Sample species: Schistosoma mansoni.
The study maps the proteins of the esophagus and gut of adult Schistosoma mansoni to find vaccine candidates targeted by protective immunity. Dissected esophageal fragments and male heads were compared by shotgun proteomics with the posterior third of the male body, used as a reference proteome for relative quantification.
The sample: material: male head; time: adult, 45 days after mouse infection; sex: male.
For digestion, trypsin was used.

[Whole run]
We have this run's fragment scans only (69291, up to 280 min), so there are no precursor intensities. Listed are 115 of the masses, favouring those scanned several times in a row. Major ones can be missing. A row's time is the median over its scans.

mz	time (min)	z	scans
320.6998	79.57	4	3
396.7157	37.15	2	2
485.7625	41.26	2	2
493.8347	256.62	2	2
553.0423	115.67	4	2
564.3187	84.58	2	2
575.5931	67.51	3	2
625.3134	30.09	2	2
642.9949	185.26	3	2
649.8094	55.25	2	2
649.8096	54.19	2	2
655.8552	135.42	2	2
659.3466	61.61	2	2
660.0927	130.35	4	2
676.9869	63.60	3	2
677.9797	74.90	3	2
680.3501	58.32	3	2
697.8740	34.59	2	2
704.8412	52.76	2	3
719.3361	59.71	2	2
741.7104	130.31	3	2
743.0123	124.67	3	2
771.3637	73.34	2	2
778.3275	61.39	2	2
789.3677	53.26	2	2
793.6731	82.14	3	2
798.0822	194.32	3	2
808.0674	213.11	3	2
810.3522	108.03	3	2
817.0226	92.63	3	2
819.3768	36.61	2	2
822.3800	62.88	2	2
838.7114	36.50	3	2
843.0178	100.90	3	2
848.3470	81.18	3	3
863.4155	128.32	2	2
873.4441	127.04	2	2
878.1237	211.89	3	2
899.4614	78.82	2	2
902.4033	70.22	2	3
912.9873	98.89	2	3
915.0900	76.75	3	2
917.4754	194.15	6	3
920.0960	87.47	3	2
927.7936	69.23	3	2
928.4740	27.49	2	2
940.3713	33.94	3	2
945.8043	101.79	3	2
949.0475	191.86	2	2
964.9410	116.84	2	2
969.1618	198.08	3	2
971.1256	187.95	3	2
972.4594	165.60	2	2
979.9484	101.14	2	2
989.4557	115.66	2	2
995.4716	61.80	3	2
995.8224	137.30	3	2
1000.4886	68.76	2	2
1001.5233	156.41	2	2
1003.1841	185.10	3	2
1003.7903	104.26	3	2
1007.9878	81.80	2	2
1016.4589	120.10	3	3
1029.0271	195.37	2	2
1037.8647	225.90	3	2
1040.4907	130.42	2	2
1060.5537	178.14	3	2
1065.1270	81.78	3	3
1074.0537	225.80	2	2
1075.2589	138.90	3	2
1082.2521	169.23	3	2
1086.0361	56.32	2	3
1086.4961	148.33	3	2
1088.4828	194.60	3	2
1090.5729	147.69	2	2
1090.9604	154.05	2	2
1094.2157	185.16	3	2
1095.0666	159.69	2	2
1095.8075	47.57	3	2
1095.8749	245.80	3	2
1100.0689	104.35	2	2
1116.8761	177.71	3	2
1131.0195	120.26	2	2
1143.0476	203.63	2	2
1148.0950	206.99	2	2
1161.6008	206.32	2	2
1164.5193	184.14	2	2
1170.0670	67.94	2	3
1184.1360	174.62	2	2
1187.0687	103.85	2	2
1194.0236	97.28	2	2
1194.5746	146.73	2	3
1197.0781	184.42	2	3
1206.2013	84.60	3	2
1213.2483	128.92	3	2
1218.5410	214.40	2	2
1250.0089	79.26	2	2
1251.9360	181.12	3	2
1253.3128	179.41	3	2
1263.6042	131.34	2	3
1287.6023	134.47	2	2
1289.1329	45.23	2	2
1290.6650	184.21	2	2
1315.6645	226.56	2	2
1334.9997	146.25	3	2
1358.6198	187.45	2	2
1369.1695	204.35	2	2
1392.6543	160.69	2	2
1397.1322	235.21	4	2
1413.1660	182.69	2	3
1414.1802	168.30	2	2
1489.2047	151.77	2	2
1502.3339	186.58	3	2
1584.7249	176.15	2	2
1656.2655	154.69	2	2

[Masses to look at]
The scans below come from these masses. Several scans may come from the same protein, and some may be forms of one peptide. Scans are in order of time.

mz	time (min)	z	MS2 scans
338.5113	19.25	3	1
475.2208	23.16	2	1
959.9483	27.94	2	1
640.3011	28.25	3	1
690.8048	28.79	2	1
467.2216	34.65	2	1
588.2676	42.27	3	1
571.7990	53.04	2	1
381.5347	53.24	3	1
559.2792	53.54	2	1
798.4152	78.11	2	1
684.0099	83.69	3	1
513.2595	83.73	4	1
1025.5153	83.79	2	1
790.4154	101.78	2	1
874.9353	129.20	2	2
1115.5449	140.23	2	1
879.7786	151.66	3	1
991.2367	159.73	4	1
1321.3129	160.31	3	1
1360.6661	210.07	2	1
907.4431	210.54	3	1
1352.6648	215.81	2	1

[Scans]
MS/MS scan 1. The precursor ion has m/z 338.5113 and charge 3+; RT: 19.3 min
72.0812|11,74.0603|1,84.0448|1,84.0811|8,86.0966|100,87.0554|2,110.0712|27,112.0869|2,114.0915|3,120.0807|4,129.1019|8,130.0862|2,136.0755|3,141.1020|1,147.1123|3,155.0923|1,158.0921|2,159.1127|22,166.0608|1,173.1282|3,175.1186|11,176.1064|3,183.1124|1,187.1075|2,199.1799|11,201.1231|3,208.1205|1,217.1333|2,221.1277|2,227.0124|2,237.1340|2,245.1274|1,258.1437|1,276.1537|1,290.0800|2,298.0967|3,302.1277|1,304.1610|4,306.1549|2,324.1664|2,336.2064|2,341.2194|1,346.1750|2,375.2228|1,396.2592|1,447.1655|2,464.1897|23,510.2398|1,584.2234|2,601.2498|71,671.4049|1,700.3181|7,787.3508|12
Call: LISVHC[Carbamidomethyl]ER (confident, 99%)
Matched peaks: 175.1186 -> y1 | 304.1610 -> y2 | 464.1897 -> y3 | 601.2498 -> y4 | 700.3181 -> y5 | 787.3508 -> y6 | 158.0921 -> y1-17 | 447.1655 -> y3-17 | 584.2234 -> y4-17 | 199.1799 -> a2 | 159.1127 -> internal SV-28 | 173.1282 -> internal IS-28 | 183.1124 -> internal IS-18 | 187.1075 -> internal SV | 201.1231 -> internal IS | 237.1340 -> internal VH | 290.0800 -> internal C[Carbamidomethyl]E | 298.0967 -> internal HC[Carbamidomethyl] | 306.1549 -> internal SVH-18 | 324.1664 -> internal SVH | 72.0812 -> imm. V | 84.0448 -> imm. E-18 | 86.0966 -> imm. L/I | 110.0712 -> imm. H | 112.0869 -> imm. R-17

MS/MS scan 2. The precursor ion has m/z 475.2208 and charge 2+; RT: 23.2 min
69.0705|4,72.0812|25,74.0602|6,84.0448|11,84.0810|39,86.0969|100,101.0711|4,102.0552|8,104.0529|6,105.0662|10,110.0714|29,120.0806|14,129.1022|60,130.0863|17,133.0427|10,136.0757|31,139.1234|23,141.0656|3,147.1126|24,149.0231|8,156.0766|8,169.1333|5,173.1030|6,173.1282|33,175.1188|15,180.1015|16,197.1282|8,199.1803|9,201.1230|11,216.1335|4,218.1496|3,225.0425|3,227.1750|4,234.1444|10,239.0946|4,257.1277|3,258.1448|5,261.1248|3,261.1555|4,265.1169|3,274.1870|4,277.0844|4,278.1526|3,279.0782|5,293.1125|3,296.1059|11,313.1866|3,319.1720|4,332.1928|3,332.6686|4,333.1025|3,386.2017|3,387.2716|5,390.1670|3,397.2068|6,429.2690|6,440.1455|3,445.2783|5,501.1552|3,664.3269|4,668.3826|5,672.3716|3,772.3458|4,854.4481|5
Call: IM[Oxidation]EYYSK (confident, 98%)
Matched peaks: 147.1126 -> y1 | 234.1444 -> y2 | 397.2068 -> y3 | 261.1248 -> b2 | 390.1670 -> b3 | 129.1022 -> y1-18 | 130.0863 -> y1-17 | 216.1335 -> y2-18 | 772.3458 -> y6-64 | 197.1282 -> b2-64 | 440.1455 -> internal M[Oxidation]EY | 84.0448 -> imm. E-18 | 84.0810 -> imm. K-17 | 86.0969 -> imm. L/I | 102.0552 -> imm. E | 104.0529 -> imm. M | 136.0757 -> imm. Y

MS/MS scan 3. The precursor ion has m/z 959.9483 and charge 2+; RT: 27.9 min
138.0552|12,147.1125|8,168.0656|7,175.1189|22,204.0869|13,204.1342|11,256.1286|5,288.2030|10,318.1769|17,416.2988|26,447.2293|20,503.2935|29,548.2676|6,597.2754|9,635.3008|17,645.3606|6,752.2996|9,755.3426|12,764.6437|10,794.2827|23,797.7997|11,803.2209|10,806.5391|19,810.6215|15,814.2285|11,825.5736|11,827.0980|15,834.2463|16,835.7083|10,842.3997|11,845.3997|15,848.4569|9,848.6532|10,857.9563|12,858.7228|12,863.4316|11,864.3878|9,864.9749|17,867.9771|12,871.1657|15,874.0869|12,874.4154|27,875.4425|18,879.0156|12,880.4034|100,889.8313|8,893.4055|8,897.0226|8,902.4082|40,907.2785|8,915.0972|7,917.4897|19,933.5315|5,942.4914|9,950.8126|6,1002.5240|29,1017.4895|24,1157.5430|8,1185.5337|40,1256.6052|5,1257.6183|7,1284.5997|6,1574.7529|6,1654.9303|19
Call: RDSTHGTFPGEVSTENGK (confident, 99%)
Matched peaks: 147.1125 -> y1 | 204.1342 -> y2 | 318.1769 -> y3 | 548.2676 -> y5 | 635.3008 -> y6 | 1017.4895 -> y10 | 597.2754 -> b5 | 755.3426 -> b7 | 902.4082 -> b8 | 1185.5337 -> b11 | 1284.5997 -> b12 | 845.3997 -> y8-18 | 874.4154 -> a8 | 1256.6052 -> a12 | 1257.6183 -> a12 M+1

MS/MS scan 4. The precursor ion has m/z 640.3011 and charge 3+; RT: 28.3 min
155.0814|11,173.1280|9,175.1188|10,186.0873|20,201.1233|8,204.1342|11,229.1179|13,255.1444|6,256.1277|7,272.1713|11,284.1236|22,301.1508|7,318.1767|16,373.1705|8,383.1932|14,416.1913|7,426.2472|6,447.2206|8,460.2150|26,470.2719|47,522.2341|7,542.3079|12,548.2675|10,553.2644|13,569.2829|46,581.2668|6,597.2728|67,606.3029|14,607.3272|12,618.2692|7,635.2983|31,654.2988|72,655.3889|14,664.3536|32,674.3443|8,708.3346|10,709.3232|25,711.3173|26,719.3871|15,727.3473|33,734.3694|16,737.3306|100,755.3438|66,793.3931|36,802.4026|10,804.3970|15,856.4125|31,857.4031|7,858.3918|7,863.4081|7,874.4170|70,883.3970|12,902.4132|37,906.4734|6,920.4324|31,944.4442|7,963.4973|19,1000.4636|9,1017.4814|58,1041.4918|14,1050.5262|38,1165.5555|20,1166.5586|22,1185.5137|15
Same neutral mass as scan 3, in a different charge state and at about the same time. Recurring here: that scan's b5, b7, b8, y2, y3, y5, y6 and y10.
Call: RDSTHGTFPGEVSTENGK (confident, 99%)
Matched peaks: 204.1342 -> y2 | 318.1767 -> y3 | 447.2206 -> y4 | 548.2675 -> y5 | 635.2983 -> y6 | 734.3694 -> y7 | 863.4081 -> y8 | 920.4324 -> y9 | 1017.4814 -> y10 | 460.2150 -> b4 | 597.2728 -> b5 | 654.2988 -> b6 | 755.3438 -> b7 | 902.4132 -> b8 | 858.3918 -> b16^2 | 301.1508 -> y3-17 | 618.2692 -> y6-17 | 1000.4636 -> y10-17 | 737.3306 -> b7-18 | 569.2829 -> a5 | 727.3473 -> a7 | 874.4170 -> a8 | 155.0814 -> internal PG | 201.1233 -> internal EV-28 | 229.1179 -> internal EV | 284.1236 -> internal PGE | 373.1705 -> internal GEVS | 383.1932 -> internal PGEV

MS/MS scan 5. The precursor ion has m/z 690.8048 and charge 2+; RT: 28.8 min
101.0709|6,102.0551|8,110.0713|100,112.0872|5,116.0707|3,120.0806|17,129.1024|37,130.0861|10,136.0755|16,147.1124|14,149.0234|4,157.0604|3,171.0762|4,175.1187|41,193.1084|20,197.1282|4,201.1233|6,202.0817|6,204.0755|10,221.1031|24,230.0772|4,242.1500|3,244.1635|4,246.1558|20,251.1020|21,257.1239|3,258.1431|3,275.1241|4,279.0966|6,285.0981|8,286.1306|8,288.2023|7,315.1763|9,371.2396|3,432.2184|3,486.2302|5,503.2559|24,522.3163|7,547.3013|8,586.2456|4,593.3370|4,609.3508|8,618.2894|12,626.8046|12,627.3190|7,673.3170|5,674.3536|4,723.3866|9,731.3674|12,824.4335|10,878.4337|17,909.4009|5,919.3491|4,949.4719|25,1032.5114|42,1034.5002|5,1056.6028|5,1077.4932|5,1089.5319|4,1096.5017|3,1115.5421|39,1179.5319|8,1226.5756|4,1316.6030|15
Call: HM[Oxidation]M[Oxidation]AFIDQEAR (confident, 99%)
Matched peaks: 175.1187 -> y1 | 246.1558 -> y2 | 503.2559 -> y4 | 618.2894 -> y5 | 731.3674 -> y6 | 878.4337 -> y7 | 949.4719 -> y8 | 1096.5017 -> y9 | 285.0981 -> b2 | 486.2302 -> y4-17 | 1032.5114 -> y9-64 | 221.1031 -> b2-64 | 586.2456 -> b5-64 | 101.0709 -> imm. Q | 102.0551 -> imm. E | 110.0713 -> imm. H | 112.0872 -> imm. R-17 | 120.0806 -> imm. F

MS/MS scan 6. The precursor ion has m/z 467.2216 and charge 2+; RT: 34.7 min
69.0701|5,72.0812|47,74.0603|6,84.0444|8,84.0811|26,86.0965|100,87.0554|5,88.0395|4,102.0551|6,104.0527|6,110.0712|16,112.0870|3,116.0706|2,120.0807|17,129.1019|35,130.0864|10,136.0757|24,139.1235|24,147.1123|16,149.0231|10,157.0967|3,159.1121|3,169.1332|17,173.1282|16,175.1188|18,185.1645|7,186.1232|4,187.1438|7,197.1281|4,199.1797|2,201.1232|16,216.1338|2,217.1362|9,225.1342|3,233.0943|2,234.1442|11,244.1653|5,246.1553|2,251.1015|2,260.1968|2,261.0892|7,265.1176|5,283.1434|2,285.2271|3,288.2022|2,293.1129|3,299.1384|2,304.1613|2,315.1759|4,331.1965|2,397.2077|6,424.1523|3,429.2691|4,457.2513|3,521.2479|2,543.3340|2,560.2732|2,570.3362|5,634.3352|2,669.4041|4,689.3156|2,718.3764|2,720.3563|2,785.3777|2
Relative to scan 2, this peptide measures about 16.00 Da lighter. Shared peaks include scan 2's y1, y2 and y3.
Call: IMEYYSK (confident, 99%)
Matched peaks: 147.1123 -> y1 | 234.1442 -> y2 | 397.2077 -> y3 | 560.2732 -> y4 | 689.3156 -> y5 | 129.1019 -> y1-18 | 130.0864 -> y1-17 | 216.1338 -> y2-18 | 217.1362 -> a2 | 424.1523 -> internal MEY | 84.0444 -> imm. E-18 | 84.0811 -> imm. K-17 | 86.0965 -> imm. L/I | 102.0551 -> imm. E | 104.0527 -> imm. M | 136.0757 -> imm. Y

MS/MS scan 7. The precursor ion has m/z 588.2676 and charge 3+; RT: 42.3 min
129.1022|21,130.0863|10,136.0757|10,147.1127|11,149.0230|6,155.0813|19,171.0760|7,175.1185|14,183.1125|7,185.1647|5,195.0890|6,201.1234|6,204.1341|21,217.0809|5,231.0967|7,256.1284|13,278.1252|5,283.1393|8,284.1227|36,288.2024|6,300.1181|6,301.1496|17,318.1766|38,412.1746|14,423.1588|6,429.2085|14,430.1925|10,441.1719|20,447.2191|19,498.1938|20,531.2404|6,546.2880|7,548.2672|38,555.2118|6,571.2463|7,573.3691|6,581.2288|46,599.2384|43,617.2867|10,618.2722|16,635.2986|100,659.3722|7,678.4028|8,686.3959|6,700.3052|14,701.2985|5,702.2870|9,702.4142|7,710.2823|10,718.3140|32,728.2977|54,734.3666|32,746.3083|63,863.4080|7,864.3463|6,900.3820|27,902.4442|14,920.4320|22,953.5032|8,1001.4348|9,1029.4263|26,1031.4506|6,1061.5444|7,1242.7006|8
Against scan 4, this peptide measures about 156.10 Da lighter. Shared peaks include scan 4's y2, y3, y4, y5, y6, y7, y8 and y9. Shifted by that mass: that scan's b5 to 441.1719 (b4 here), b6 to 498.1938 (b5 here), b7 to 599.2384 (b6 here), b8 to 746.3083 (b7 here).
Call: DSTHGTFPGEVSTENGK (confident, 99%)
Matched peaks: 147.1127 -> y1 | 204.1341 -> y2 | 318.1766 -> y3 | 447.2191 -> y4 | 548.2672 -> y5 | 635.2986 -> y6 | 734.3666 -> y7 | 863.4080 -> y8 | 920.4320 -> y9 | 441.1719 -> b4 | 498.1938 -> b5 | 599.2384 -> b6 | 746.3083 -> b7 | 900.3820 -> b9 | 1029.4263 -> b10 | 129.1022 -> y1-18 | 130.0863 -> y1-17 | 301.1496 -> y3-17 | 429.2085 -> y4-18 | 430.1925 -> y4-17 | 531.2404 -> y5-17 | 617.2867 -> y6-18 | 618.2722 -> y6-17 | 423.1588 -> b4-18 | 581.2288 -> b6-18 | 728.2977 -> b7-18 | 571.2463 -> a6 | 718.3140 -> a7 | 1001.4348 -> a10 | 155.0813 -> internal PG | 195.0890 -> internal HG | 231.0967 -> internal TE | 284.1227 -> internal PGE

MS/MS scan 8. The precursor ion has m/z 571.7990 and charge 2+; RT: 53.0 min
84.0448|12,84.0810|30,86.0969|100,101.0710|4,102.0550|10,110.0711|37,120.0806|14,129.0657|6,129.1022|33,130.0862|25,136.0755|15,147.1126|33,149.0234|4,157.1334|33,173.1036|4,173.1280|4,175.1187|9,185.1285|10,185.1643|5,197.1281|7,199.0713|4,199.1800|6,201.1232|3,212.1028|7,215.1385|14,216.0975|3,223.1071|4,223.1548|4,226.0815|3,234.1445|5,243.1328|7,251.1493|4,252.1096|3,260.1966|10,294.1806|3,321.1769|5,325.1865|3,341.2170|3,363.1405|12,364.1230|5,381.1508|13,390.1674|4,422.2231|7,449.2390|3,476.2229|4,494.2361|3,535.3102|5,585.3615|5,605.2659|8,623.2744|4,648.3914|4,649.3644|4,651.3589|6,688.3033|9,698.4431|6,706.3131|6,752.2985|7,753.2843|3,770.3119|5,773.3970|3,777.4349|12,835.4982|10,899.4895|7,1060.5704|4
Call: ENHIEM[Oxidation]LLK (confident, 99%)
Matched peaks: 147.1126 -> y1 | 260.1966 -> y2 | 649.3644 -> y5 | 325.1865 -> y5^2 | 381.1508 -> b3 | 494.2361 -> b4 | 623.2744 -> b5 | 770.3119 -> b6 | 129.1022 -> y1-18 | 130.0862 -> y1-17 | 585.3615 -> y5-64 | 698.4431 -> y6-64 | 835.4982 -> y7-64 | 226.0815 -> b2-18 | 363.1405 -> b3-18 | 364.1230 -> b3-17 | 476.2229 -> b4-18 | 605.2659 -> b5-18 | 706.3131 -> b6-64 | 752.2985 -> b6-18 | 753.2843 -> b6-17 | 102.0550 -> a1 | 216.0975 -> a2 | 215.1385 -> internal IE-28 | 223.1548 -> internal HI-28 | 243.1328 -> internal IE | 251.1493 -> internal HI | 252.1096 -> internal NH | 390.1674 -> internal IEM[Oxidation] | 84.0448 -> imm. E-18 | 84.0810 -> imm. K-17 | 86.0969 -> imm. L/I | 110.0711 -> imm. H

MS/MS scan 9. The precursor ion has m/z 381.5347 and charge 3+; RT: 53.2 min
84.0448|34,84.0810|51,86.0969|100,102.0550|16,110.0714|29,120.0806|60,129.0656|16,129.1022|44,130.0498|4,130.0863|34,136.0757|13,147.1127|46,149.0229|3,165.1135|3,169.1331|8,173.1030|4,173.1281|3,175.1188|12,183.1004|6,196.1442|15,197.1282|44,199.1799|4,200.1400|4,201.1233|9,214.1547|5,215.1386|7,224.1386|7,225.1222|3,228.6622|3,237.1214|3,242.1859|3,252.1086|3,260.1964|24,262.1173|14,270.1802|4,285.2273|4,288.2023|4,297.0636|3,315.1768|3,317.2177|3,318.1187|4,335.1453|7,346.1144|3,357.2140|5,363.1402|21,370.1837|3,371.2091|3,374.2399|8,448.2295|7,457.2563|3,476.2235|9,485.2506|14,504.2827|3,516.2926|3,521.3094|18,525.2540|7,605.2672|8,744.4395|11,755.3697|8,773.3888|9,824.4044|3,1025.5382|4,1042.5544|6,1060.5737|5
Call: ENHIEM[Oxidation]LLK (fairly confident, 90%)
Matched peaks: 147.1127 -> y1 | 260.1964 -> y2 | 129.1022 -> y1-18 | 130.0863 -> y1-17 | 242.1859 -> y2-18 | 744.4395 -> y6-18 | 363.1402 -> b3-18 | 476.2235 -> b4-18 | 605.2672 -> b5-18 | 102.0550 -> a1 | 84.0448 -> imm. E-18 | 84.0810 -> imm. K-17 | 86.0969 -> imm. L/I | 110.0714 -> imm. H

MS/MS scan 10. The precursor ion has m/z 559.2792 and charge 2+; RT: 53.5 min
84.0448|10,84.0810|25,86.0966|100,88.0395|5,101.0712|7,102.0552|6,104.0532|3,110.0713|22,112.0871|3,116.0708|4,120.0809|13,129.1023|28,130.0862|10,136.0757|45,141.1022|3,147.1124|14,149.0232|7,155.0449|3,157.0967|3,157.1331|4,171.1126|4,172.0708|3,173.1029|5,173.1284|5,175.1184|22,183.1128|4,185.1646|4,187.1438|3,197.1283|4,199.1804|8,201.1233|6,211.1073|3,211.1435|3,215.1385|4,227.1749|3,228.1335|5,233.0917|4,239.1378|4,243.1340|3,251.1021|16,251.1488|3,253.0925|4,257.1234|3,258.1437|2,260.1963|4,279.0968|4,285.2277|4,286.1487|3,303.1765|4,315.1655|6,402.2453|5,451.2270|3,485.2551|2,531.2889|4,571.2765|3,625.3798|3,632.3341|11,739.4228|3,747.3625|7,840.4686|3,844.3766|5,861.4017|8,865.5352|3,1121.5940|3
Call: [Acetyl]-TLNDTEVQR (confident, 99%)
Matched peaks: 175.1184 -> y1 | 303.1765 -> y2 | 402.2453 -> y3 | 531.2889 -> y4 | 632.3341 -> y5 | 747.3625 -> y6 | 861.4017 -> y7 | 286.1487 -> y2-17 | 844.3766 -> y7-17 | 239.1378 -> b2-18 | 116.0708 -> a1 | 84.0448 -> imm. E-18 | 86.0966 -> imm. L/I | 88.0395 -> imm. D | 101.0712 -> imm. Q | 102.0552 -> imm. E | 112.0871 -> imm. R-17

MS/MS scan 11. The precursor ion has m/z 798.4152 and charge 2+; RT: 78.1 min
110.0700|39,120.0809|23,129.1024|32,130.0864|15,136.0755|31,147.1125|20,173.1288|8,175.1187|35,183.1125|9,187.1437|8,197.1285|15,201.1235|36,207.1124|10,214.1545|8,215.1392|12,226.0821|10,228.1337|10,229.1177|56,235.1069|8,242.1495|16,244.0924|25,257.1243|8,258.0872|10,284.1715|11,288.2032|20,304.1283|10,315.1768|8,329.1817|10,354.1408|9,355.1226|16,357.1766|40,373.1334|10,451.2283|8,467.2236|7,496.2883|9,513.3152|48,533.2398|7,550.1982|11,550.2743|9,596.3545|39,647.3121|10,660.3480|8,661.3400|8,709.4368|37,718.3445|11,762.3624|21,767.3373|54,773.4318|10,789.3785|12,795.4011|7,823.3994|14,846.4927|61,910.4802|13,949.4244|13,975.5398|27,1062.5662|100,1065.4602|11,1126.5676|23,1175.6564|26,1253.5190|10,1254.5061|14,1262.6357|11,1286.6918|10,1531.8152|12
Call: LDQISEHLM[Oxidation]PQLR (confident, 99%)
Matched peaks: 175.1187 -> y1 | 288.2032 -> y2 | 513.3152 -> y4 | 660.3480 -> y5 | 773.4318 -> y6 | 1126.5676 -> y9 | 229.1177 -> b2 | 357.1766 -> b3 | 823.3994 -> b7 | 496.2883 -> y4-17 | 596.3545 -> y5-64 | 709.4368 -> y6-64 | 846.4927 -> y7-64 | 975.5398 -> y8-64 | 1062.5662 -> y9-64 | 1175.6564 -> y10-64 | 201.1235 -> a2 | 329.1817 -> a3 | 795.4011 -> a7 | 354.1408 -> internal SEH | 467.2236 -> internal ISEH | 110.0700 -> imm. H

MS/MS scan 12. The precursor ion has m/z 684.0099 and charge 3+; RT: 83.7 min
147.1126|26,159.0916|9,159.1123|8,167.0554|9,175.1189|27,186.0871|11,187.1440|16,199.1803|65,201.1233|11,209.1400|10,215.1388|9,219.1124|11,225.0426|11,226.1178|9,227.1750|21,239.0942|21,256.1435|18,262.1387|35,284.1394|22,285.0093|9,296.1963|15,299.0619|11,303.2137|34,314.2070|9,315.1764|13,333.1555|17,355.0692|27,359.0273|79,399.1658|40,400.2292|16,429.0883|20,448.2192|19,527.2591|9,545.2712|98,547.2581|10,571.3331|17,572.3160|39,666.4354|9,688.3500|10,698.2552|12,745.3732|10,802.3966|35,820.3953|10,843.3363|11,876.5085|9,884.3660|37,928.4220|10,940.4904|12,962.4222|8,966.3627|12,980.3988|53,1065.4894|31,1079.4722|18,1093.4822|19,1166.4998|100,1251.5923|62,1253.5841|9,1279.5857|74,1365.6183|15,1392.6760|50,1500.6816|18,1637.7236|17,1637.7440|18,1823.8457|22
Against scan 1, this peptide measures about 1036.50 Da heavier. Moved by the same mass: scan 1's y3 to 1500.6816 (y12 here), y4 to 1637.7440 (y13 here), y6 to 1823.8457 (y15 here).
Call: LISVHC[Carbamidomethyl]ERDPANIPWDK (confident, 99%)
Matched peaks: 147.1126 -> y1 | 262.1387 -> y2 | 448.2192 -> y3 | 545.2712 -> y4 | 940.4904 -> y8 | 1500.6816 -> y12 | 1637.7440 -> y13 | 1823.8457 -> y15 | 227.1750 -> b2 | 314.2070 -> b3 | 1392.6760 -> b12 | 527.2591 -> y4-18 | 296.1963 -> b3-18 | 547.2581 -> b9-17^2 | 199.1803 -> a2 | 399.1658 -> internal PWD | 159.0916 -> imm. W

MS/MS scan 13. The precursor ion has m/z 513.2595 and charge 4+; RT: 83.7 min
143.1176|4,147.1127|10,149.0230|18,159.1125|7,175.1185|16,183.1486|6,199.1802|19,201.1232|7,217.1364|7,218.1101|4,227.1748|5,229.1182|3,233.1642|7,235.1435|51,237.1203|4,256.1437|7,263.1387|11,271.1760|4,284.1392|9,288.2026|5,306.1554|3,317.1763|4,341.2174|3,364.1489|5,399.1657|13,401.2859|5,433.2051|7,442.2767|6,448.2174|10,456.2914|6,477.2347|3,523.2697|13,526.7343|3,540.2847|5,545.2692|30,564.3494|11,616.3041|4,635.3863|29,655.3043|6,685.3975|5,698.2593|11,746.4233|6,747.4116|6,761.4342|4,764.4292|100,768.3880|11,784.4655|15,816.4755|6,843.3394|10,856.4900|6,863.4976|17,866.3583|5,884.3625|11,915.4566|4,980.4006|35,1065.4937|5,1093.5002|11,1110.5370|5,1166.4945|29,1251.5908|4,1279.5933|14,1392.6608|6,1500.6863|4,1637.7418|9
Same neutral mass as scan 12, at another charge and at about the same time. Recurring here: that scan's b2, b12, y1, y3, y4, y12 and y13.
Call: LISVHC[Carbamidomethyl]ERDPANIPWDK (confident, 99%)
Matched peaks: 147.1127 -> y1 | 448.2174 -> y3 | 545.2692 -> y4 | 1500.6863 -> y12 | 1637.7418 -> y13 | 227.1748 -> b2 | 1110.5370 -> b9 | 1392.6608 -> b12 | 1093.5002 -> b9-17 | 199.1802 -> a2

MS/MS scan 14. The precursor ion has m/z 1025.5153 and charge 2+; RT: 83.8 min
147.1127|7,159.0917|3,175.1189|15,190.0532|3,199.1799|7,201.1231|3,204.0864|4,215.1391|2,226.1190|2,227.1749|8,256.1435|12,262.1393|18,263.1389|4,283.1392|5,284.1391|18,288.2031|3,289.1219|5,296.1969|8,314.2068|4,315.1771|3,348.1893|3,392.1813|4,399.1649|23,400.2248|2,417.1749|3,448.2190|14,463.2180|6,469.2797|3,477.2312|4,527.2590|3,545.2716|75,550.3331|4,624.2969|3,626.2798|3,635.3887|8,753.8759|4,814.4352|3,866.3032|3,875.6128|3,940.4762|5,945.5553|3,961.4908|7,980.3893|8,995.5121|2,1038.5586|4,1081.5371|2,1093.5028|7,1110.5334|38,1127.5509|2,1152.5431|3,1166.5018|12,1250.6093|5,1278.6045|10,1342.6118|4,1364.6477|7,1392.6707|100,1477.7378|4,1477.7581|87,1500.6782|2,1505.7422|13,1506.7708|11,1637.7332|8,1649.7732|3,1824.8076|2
Same neutral mass as scan 13, at another charge and at about the same time. The peaks in common include that scan's b2, b9, b12, y1, y3, y4, y12 and y13.
Call: LISVHC[Carbamidomethyl]ERDPANIPWDK (confident, 99%)
Matched peaks: 147.1127 -> y1 | 262.1393 -> y2 | 448.2190 -> y3 | 545.2716 -> y4 | 940.4762 -> y8 | 1500.6782 -> y12 | 1637.7332 -> y13 | 227.1749 -> b2 | 314.2068 -> b3 | 550.3331 -> b5 | 995.5121 -> b8 | 1110.5334 -> b9 | 1278.6045 -> b11 | 1392.6707 -> b12 | 1505.7422 -> b13 | 527.2590 -> y4-18 | 296.1969 -> b3-18 | 1093.5028 -> b9-17 | 199.1799 -> a2 | 1477.7581 -> a13 | 201.1231 -> internal IS | 256.1435 -> internal PW-28 | 283.1392 -> internal PAN | 284.1391 -> internal PW | 399.1649 -> internal PWD | 159.0917 -> imm. W

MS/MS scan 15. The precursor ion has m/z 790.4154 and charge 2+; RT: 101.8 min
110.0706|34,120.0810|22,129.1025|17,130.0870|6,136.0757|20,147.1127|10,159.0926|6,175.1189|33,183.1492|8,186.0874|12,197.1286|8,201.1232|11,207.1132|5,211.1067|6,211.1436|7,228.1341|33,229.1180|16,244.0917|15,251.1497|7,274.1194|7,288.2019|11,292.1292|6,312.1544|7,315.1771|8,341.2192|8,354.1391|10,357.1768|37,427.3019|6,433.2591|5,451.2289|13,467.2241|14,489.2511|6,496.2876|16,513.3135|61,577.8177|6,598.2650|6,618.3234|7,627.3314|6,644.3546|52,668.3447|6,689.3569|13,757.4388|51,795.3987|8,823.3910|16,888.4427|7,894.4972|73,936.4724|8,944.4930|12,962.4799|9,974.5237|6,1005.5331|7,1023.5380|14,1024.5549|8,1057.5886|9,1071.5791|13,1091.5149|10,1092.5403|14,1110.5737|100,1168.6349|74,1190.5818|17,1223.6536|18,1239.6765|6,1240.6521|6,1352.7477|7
Compared with scan 11, the neutral mass is about 16.00 Da lighter. Recurring here: that scan's b2, b3, b7, y1, y2 and y4. Shifted by that mass: scan 11's y5 to 644.3546, y6 to 757.4388, y9 to 1110.5737.
Call: LDQISEHLMPQLR (confident, 99%)
Matched peaks: 175.1189 -> y1 | 288.2019 -> y2 | 513.3135 -> y4 | 644.3546 -> y5 | 757.4388 -> y6 | 894.4972 -> y7 | 1023.5380 -> y8 | 1110.5737 -> y9 | 1223.6536 -> y10 | 229.1180 -> b2 | 357.1768 -> b3 | 823.3910 -> b7 | 936.4724 -> b8 | 496.2876 -> y4-17 | 627.3314 -> y5-17 | 1005.5331 -> y8-18 | 211.1067 -> b2-18 | 201.1232 -> a2 | 795.3987 -> a7 | 244.0917 -> internal DQ | 251.1497 -> internal HL | 354.1391 -> internal SEH | 467.2241 -> internal ISEH | 110.0706 -> imm. H

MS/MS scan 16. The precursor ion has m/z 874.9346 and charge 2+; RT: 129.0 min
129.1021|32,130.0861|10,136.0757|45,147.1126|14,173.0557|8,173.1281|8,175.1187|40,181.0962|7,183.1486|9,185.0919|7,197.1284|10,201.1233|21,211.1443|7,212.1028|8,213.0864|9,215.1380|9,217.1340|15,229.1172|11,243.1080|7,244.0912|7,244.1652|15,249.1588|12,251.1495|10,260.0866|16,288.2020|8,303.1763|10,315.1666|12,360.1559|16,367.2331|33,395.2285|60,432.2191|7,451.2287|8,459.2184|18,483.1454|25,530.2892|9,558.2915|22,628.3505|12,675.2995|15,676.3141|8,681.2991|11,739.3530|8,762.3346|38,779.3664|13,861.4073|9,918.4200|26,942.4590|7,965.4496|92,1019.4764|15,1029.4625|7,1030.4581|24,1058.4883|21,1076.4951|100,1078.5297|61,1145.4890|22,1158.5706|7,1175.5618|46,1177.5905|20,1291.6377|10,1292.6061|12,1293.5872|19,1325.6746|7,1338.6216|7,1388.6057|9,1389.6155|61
Call: DLTQNVLPEC[Carbamidomethyl]VAAYR (confident, 99%)
Matched peaks: 175.1187 -> y1 | 739.3530 -> y6 | 965.4496 -> y8 | 1078.5297 -> y9 | 1177.5905 -> y10 | 1291.6377 -> y11 | 229.1172 -> b2 | 201.1233 -> a2 | 136.0757 -> imm. Y

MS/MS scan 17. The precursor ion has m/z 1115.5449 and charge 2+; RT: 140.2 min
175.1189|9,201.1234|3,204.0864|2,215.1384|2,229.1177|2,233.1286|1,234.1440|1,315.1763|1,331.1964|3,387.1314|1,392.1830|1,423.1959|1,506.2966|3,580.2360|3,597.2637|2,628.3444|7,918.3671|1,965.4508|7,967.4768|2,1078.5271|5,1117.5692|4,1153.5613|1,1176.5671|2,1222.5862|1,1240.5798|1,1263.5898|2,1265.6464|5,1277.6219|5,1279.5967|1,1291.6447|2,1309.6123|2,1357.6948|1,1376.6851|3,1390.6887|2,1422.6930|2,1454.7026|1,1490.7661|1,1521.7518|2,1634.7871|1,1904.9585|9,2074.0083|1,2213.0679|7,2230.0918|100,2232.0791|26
Relative to scan 16, the neutral mass is about 481.22 Da heavier. Shared peaks include scan 16's y1, y8, y9 and y11.
Call: [Gln->pyro-Glu]-QVDRDLTQNVLPEC[Carbamidomethyl]VAAYR (fairly confident, 90%)
Matched peaks: 175.1189 -> y1 | 965.4508 -> y8 | 1078.5271 -> y9 | 1291.6447 -> y11 | 1904.9585 -> y16 | 597.2637 -> b5 | 1265.6464 -> b11 | 580.2360 -> b5-17 | 2230.0918 -> prec

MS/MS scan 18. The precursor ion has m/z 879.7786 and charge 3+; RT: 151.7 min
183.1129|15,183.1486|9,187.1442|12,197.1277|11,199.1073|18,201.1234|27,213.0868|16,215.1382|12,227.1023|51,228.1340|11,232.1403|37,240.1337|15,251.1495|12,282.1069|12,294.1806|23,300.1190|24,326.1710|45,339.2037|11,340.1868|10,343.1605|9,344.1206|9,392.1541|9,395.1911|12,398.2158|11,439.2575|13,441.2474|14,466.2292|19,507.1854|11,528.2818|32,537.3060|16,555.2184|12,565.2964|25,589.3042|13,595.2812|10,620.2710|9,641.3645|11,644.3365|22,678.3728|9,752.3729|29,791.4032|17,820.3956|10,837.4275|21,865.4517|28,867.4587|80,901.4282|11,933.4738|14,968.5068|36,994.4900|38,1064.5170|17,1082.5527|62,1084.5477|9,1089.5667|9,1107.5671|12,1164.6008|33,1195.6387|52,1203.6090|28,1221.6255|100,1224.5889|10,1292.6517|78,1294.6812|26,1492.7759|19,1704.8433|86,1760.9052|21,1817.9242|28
Call: VTIDNNYLPDSLAGGIELYNKDGR (confident, 99%)
Matched peaks: 232.1403 -> y2 | 589.3042 -> y5 | 752.3729 -> y6 | 865.4517 -> y7 | 994.4900 -> y8 | 1107.5671 -> y9 | 1164.6008 -> y10 | 1221.6255 -> y11 | 1292.6517 -> y12 | 1492.7759 -> y14 | 1704.8433 -> y16 | 1817.9242 -> y17 | 201.1234 -> b2 | 820.3956 -> b7 | 933.4738 -> b8 | 1203.6090 -> b22^2 | 1089.5667 -> y9-18 | 183.1129 -> b2-18 | 228.1340 -> internal GGI | 282.1069 -> internal PDS-18 | 300.1190 -> internal PDS | 326.1710 -> internal LPD | 343.1605 -> internal IDN | 344.1206 -> internal DNN | 392.1541 -> internal NNY | 507.1854 -> internal DNNY

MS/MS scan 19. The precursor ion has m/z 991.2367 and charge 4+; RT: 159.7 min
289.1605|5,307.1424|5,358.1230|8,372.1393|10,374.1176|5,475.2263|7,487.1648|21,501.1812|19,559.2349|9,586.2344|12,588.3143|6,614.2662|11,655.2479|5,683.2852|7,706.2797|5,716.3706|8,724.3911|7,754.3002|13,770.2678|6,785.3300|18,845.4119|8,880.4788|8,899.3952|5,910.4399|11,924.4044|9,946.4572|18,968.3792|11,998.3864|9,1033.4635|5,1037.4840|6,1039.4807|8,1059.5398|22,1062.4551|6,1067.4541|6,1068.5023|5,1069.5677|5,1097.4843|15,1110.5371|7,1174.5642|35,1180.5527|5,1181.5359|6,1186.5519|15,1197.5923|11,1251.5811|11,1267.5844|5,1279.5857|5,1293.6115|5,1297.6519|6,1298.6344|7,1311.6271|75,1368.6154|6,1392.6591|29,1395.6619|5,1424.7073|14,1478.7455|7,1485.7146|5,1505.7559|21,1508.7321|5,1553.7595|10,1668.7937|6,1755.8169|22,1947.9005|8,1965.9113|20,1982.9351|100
Compared with scan 14, the neutral mass is about 1911.90 Da heavier. The peaks in common include that scan's b9, b12 and b13.
Call: LISVHC[Carbamidomethyl]ERDPANIPWDKDGAEYVVESTGVFTTIDK (tentative, 60%) / anything else (tentative, 40%)
Matched peaks: 289.1605 -> y5^2 | 724.3911 -> y6 | 880.4788 -> y8 | 1197.5923 -> y11 | 1180.5527 -> y21^2 | 1110.5371 -> b9 | 1392.6591 -> b12 | 1505.7559 -> b13 | 1553.7595 -> y28-17^2

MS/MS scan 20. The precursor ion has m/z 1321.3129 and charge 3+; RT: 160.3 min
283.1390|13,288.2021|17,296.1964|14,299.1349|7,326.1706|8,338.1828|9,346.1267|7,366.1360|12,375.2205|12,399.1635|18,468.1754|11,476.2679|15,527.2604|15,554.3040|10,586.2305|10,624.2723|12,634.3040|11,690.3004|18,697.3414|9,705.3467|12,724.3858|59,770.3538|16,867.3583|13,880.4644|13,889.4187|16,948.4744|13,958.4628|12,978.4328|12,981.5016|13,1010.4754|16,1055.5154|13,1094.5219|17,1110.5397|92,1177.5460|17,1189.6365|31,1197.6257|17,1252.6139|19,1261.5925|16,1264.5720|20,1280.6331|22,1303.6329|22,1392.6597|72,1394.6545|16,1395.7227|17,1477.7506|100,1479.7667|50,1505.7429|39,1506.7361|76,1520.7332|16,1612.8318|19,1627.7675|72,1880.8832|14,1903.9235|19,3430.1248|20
Against scan 14, this peptide measures about 1911.90 Da heavier. The peaks in common include that scan's b9, b12 and b13.
Call: LISVHC[Carbamidomethyl]ERDPANIPWDKDGAEYVVESTGVFTTIDK (fairly confident, 90%)
Matched peaks: 375.2205 -> y3 | 476.2679 -> y4 | 724.3858 -> y6 | 880.4644 -> y8 | 981.5016 -> y9 | 1395.7227 -> y13 | 1110.5397 -> b9 | 1392.6597 -> b12 | 1505.7429 -> b13 | 1903.9235 -> b16 | 296.1964 -> b3-18 | 1261.5925 -> b11-17 | 1477.7506 -> a13 | 283.1390 -> internal PAN | 399.1635 -> internal PWD | 527.2604 -> internal PWDK

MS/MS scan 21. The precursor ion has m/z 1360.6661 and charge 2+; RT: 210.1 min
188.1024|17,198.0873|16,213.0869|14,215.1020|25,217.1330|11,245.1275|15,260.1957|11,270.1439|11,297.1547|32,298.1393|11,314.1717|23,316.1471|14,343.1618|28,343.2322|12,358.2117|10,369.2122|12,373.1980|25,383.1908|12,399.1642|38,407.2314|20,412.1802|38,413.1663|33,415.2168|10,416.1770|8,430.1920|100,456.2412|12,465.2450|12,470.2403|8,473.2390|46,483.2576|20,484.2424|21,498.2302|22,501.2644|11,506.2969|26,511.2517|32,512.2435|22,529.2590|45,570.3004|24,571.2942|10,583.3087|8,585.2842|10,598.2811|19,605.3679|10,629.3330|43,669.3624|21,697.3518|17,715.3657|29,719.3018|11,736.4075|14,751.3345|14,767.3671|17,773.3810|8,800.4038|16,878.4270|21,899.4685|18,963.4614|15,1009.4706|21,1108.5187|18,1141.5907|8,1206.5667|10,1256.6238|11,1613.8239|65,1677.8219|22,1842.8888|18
Call: NTVDVVSVNDPFIDLEYMVYM[Oxidation]IK (fairly confident, 90%)
Matched peaks: 260.1957 -> y2 | 407.2314 -> y3 | 570.3004 -> y4 | 669.3624 -> y5 | 800.4038 -> y6 | 963.4614 -> y7 | 1677.8219 -> y13 | 430.1920 -> b4 | 529.2590 -> b5 | 715.3657 -> b7 | 343.2322 -> y3-64 | 506.2969 -> y4-64 | 605.3679 -> y5-64 | 736.4075 -> y6-64 | 899.4685 -> y7-64 | 1141.5907 -> y9-64 | 1256.6238 -> y10-64 | 1613.8239 -> y13-64 | 1842.8888 -> y15-64 | 198.0873 -> b2-18 | 297.1547 -> b3-18 | 298.1393 -> b3-17 | 412.1802 -> b4-18 | 413.1663 -> b4-17 | 511.2517 -> b5-18 | 697.3518 -> b7-18 | 188.1024 -> a2 | 501.2644 -> a5 | 314.1717 -> internal VDV | 316.1471 -> internal TVD | 358.2117 -> internal PFI | 415.2168 -> internal TVDV | 416.1770 -> internal SVND | 473.2390 -> internal DPFI

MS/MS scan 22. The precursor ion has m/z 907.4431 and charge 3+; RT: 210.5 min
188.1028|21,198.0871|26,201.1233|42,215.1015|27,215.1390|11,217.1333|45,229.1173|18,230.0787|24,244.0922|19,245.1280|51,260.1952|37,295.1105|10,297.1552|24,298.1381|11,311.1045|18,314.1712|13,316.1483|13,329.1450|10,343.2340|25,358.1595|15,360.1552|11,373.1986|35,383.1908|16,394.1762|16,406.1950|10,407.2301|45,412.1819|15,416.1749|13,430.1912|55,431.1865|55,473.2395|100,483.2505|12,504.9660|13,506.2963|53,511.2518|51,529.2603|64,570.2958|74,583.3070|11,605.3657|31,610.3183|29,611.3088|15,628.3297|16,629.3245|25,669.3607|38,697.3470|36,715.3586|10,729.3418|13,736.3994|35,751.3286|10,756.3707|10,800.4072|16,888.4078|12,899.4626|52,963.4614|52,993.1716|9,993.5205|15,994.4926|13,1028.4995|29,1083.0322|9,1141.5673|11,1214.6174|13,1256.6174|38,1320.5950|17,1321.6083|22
Same neutral mass as scan 21, at another charge and at about the same time. The peaks in common include that scan's b5, b7, y2, y3, y4, y5, y6 and y7.
Call: NTVDVVSVNDPFIDLEYMVYM[Oxidation]IK (fairly confident, 90%)
Matched peaks: 260.1952 -> y2 | 407.2301 -> y3 | 570.2958 -> y4 | 669.3607 -> y5 | 800.4072 -> y6 | 963.4614 -> y7 | 430.1912 -> b4 | 529.2603 -> b5 | 628.3297 -> b6 | 715.3586 -> b7 | 343.2340 -> y3-64 | 506.2963 -> y4-64 | 605.3657 -> y5-64 | 736.3994 -> y6-64 | 899.4626 -> y7-64 | 1256.6174 -> y10-64 | 888.4078 -> y14-17^2 | 198.0871 -> b2-18 | 297.1552 -> b3-18 | 298.1381 -> b3-17 | 412.1819 -> b4-18 | 511.2518 -> b5-18 | 610.3183 -> b6-18 | 697.3470 -> b7-18 | 188.1028 -> a2 | 314.1712 -> internal VDV | 316.1483 -> internal TVD | 329.1450 -> internal VND | 358.1595 -> internal DLE | 360.1552 -> internal DPF | 394.1762 -> internal YMV | 406.1950 -> internal LEY | 416.1749 -> internal SVND | 473.2395 -> internal DPFI

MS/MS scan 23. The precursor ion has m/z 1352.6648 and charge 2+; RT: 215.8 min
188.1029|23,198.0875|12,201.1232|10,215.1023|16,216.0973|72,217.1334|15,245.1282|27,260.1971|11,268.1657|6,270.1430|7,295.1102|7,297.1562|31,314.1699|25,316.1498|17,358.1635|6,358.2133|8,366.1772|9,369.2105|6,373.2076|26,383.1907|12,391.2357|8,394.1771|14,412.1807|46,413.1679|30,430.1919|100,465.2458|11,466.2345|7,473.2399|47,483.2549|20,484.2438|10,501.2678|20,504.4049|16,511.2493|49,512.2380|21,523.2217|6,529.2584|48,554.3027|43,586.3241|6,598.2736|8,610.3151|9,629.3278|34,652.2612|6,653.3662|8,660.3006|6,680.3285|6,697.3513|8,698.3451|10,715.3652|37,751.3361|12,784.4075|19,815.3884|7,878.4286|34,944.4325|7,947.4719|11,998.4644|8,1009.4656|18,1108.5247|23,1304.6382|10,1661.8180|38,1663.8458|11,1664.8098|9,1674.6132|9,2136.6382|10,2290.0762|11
Relative to scan 22, this peptide measures about 15.99 Da lighter. The peaks in common include that scan's b4, b5, b7 and y2. Moved by the same mass: scan 22's y3 to 391.2357, y4 to 554.3027, y5 to 653.3662, y6 to 784.4075, y7 to 947.4719.
Call: NTVDVVSVNDPFIDLEYMVYMIK (confident, 99%)
Matched peaks: 260.1971 -> y2 | 391.2357 -> y3 | 554.3027 -> y4 | 653.3662 -> y5 | 784.4075 -> y6 | 947.4719 -> y7 | 1304.6382 -> y10 | 1661.8180 -> y13 | 216.0973 -> b2 | 430.1919 -> b4 | 529.2584 -> b5 | 715.3652 -> b7 | 198.0875 -> b2-18 | 297.1562 -> b3-18 | 412.1807 -> b4-18 | 413.1679 -> b4-17 | 511.2493 -> b5-18 | 512.2380 -> b5-17 | 610.3151 -> b6-18 | 697.3513 -> b7-18 | 698.3451 -> b7-17 | 188.1029 -> a2 | 501.2678 -> a5 | 201.1232 -> internal TV | 215.1023 -> internal VD | 217.1334 -> internal PF-28 | 245.1282 -> internal PF | 295.1102 -> internal YM | 314.1699 -> internal VDV | 316.1498 -> internal TVD | 358.2133 -> internal PFI | 394.1771 -> internal YMV | 473.2399 -> internal DPFI | 523.2217 -> internal EYMV | 586.3241 -> internal PFIDL

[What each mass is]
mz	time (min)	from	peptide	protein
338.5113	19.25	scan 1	LISVHC[Carbamidomethyl]ER	Glyceraldehyde-3-phosphate dehydrogenase (P20287)
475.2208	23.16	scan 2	IM[Oxidation]EYYSK	Vacuolar ATP synthase subunit e, putative (G4M0F7)
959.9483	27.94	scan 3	RDSTHGTFPGEVSTENGK	Glyceraldehyde-3-phosphate dehydrogenase (P20287)
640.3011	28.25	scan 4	RDSTHGTFPGEVSTENGK	Glyceraldehyde-3-phosphate dehydrogenase (P20287)
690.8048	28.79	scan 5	HM[Oxidation]M[Oxidation]AFIDQEAR	Vacuolar ATP synthase subunit e, putative (G4M0F7)
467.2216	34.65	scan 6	IMEYYSK	Vacuolar ATP synthase subunit e, putative (G4M0F7)
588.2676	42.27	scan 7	DSTHGTFPGEVSTENGK	Glyceraldehyde-3-phosphate dehydrogenase (P20287)
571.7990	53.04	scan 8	ENHIEM[Oxidation]LLK	Vacuolar ATP synthase subunit e, putative (G4M0F7)
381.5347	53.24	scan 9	ENHIEM[Oxidation]LLK	Vacuolar ATP synthase subunit e, putative (G4M0F7)
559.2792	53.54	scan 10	[Acetyl]-TLNDTEVQR	Vacuolar ATP synthase subunit e, putative (G4M0F7)
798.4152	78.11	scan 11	LDQISEHLM[Oxidation]PQLR	Vacuolar ATP synthase subunit e, putative (G4M0F7)
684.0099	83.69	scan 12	LISVHC[Carbamidomethyl]ERDPANIPWDK	Glyceraldehyde-3-phosphate dehydrogenase (P20287)
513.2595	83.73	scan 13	LISVHC[Carbamidomethyl]ERDPANIPWDK	Glyceraldehyde-3-phosphate dehydrogenase (P20287)
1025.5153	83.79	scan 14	LISVHC[Carbamidomethyl]ERDPANIPWDK	Glyceraldehyde-3-phosphate dehydrogenase (P20287)
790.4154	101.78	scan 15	LDQISEHLMPQLR	Vacuolar ATP synthase subunit e, putative (G4M0F7)
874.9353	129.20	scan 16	DLTQNVLPEC[Carbamidomethyl]VAAYR	Vacuolar ATP synthase subunit e, putative (G4M0F7)
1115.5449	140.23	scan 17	[Gln->pyro-Glu]-QVDRDLTQNVLPEC[Carbamidomethyl]VAAYR	Vacuolar ATP synthase subunit e, putative (G4M0F7)
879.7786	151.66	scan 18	VTIDNNYLPDSLAGGIELYNKDGR	Vacuolar ATP synthase subunit e, putative (G4M0F7)
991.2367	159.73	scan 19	LISVHC[Carbamidomethyl]ERDPANIPWDKDGAEYVVESTGVFTTIDK (uncertain)	Glyceraldehyde-3-phosphate dehydrogenase (P20287), if the peptide is right
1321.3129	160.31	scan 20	LISVHC[Carbamidomethyl]ERDPANIPWDKDGAEYVVESTGVFTTIDK	Glyceraldehyde-3-phosphate dehydrogenase (P20287)
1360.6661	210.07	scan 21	NTVDVVSVNDPFIDLEYMVYM[Oxidation]IK	Glyceraldehyde-3-phosphate dehydrogenase (P20287)
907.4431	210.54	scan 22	NTVDVVSVNDPFIDLEYMVYM[Oxidation]IK	Glyceraldehyde-3-phosphate dehydrogenase (P20287)
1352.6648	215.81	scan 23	NTVDVVSVNDPFIDLEYMVYMIK	Glyceraldehyde-3-phosphate dehydrogenase (P20287)

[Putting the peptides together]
- Scans 1, 3, 4, 7, 12, 13, 14, 20, 21, 22 and 23: 6 peptides of Glyceraldehyde-3-phosphate dehydrogenase (P20287). These scans cover residues 26-66 and 73-107 of its 338 residues. Scan 19 may belong here too.
- Scans 2, 5, 6, 8, 9, 10, 11, 15, 16, 17 and 18: 8 peptides of Vacuolar ATP synthase subunit e, putative (G4M0F7). These scans cover residues 2-10, 14-24, 53-59, 88-96, 138-156, 165-188 and 199-211 of its 225 residues.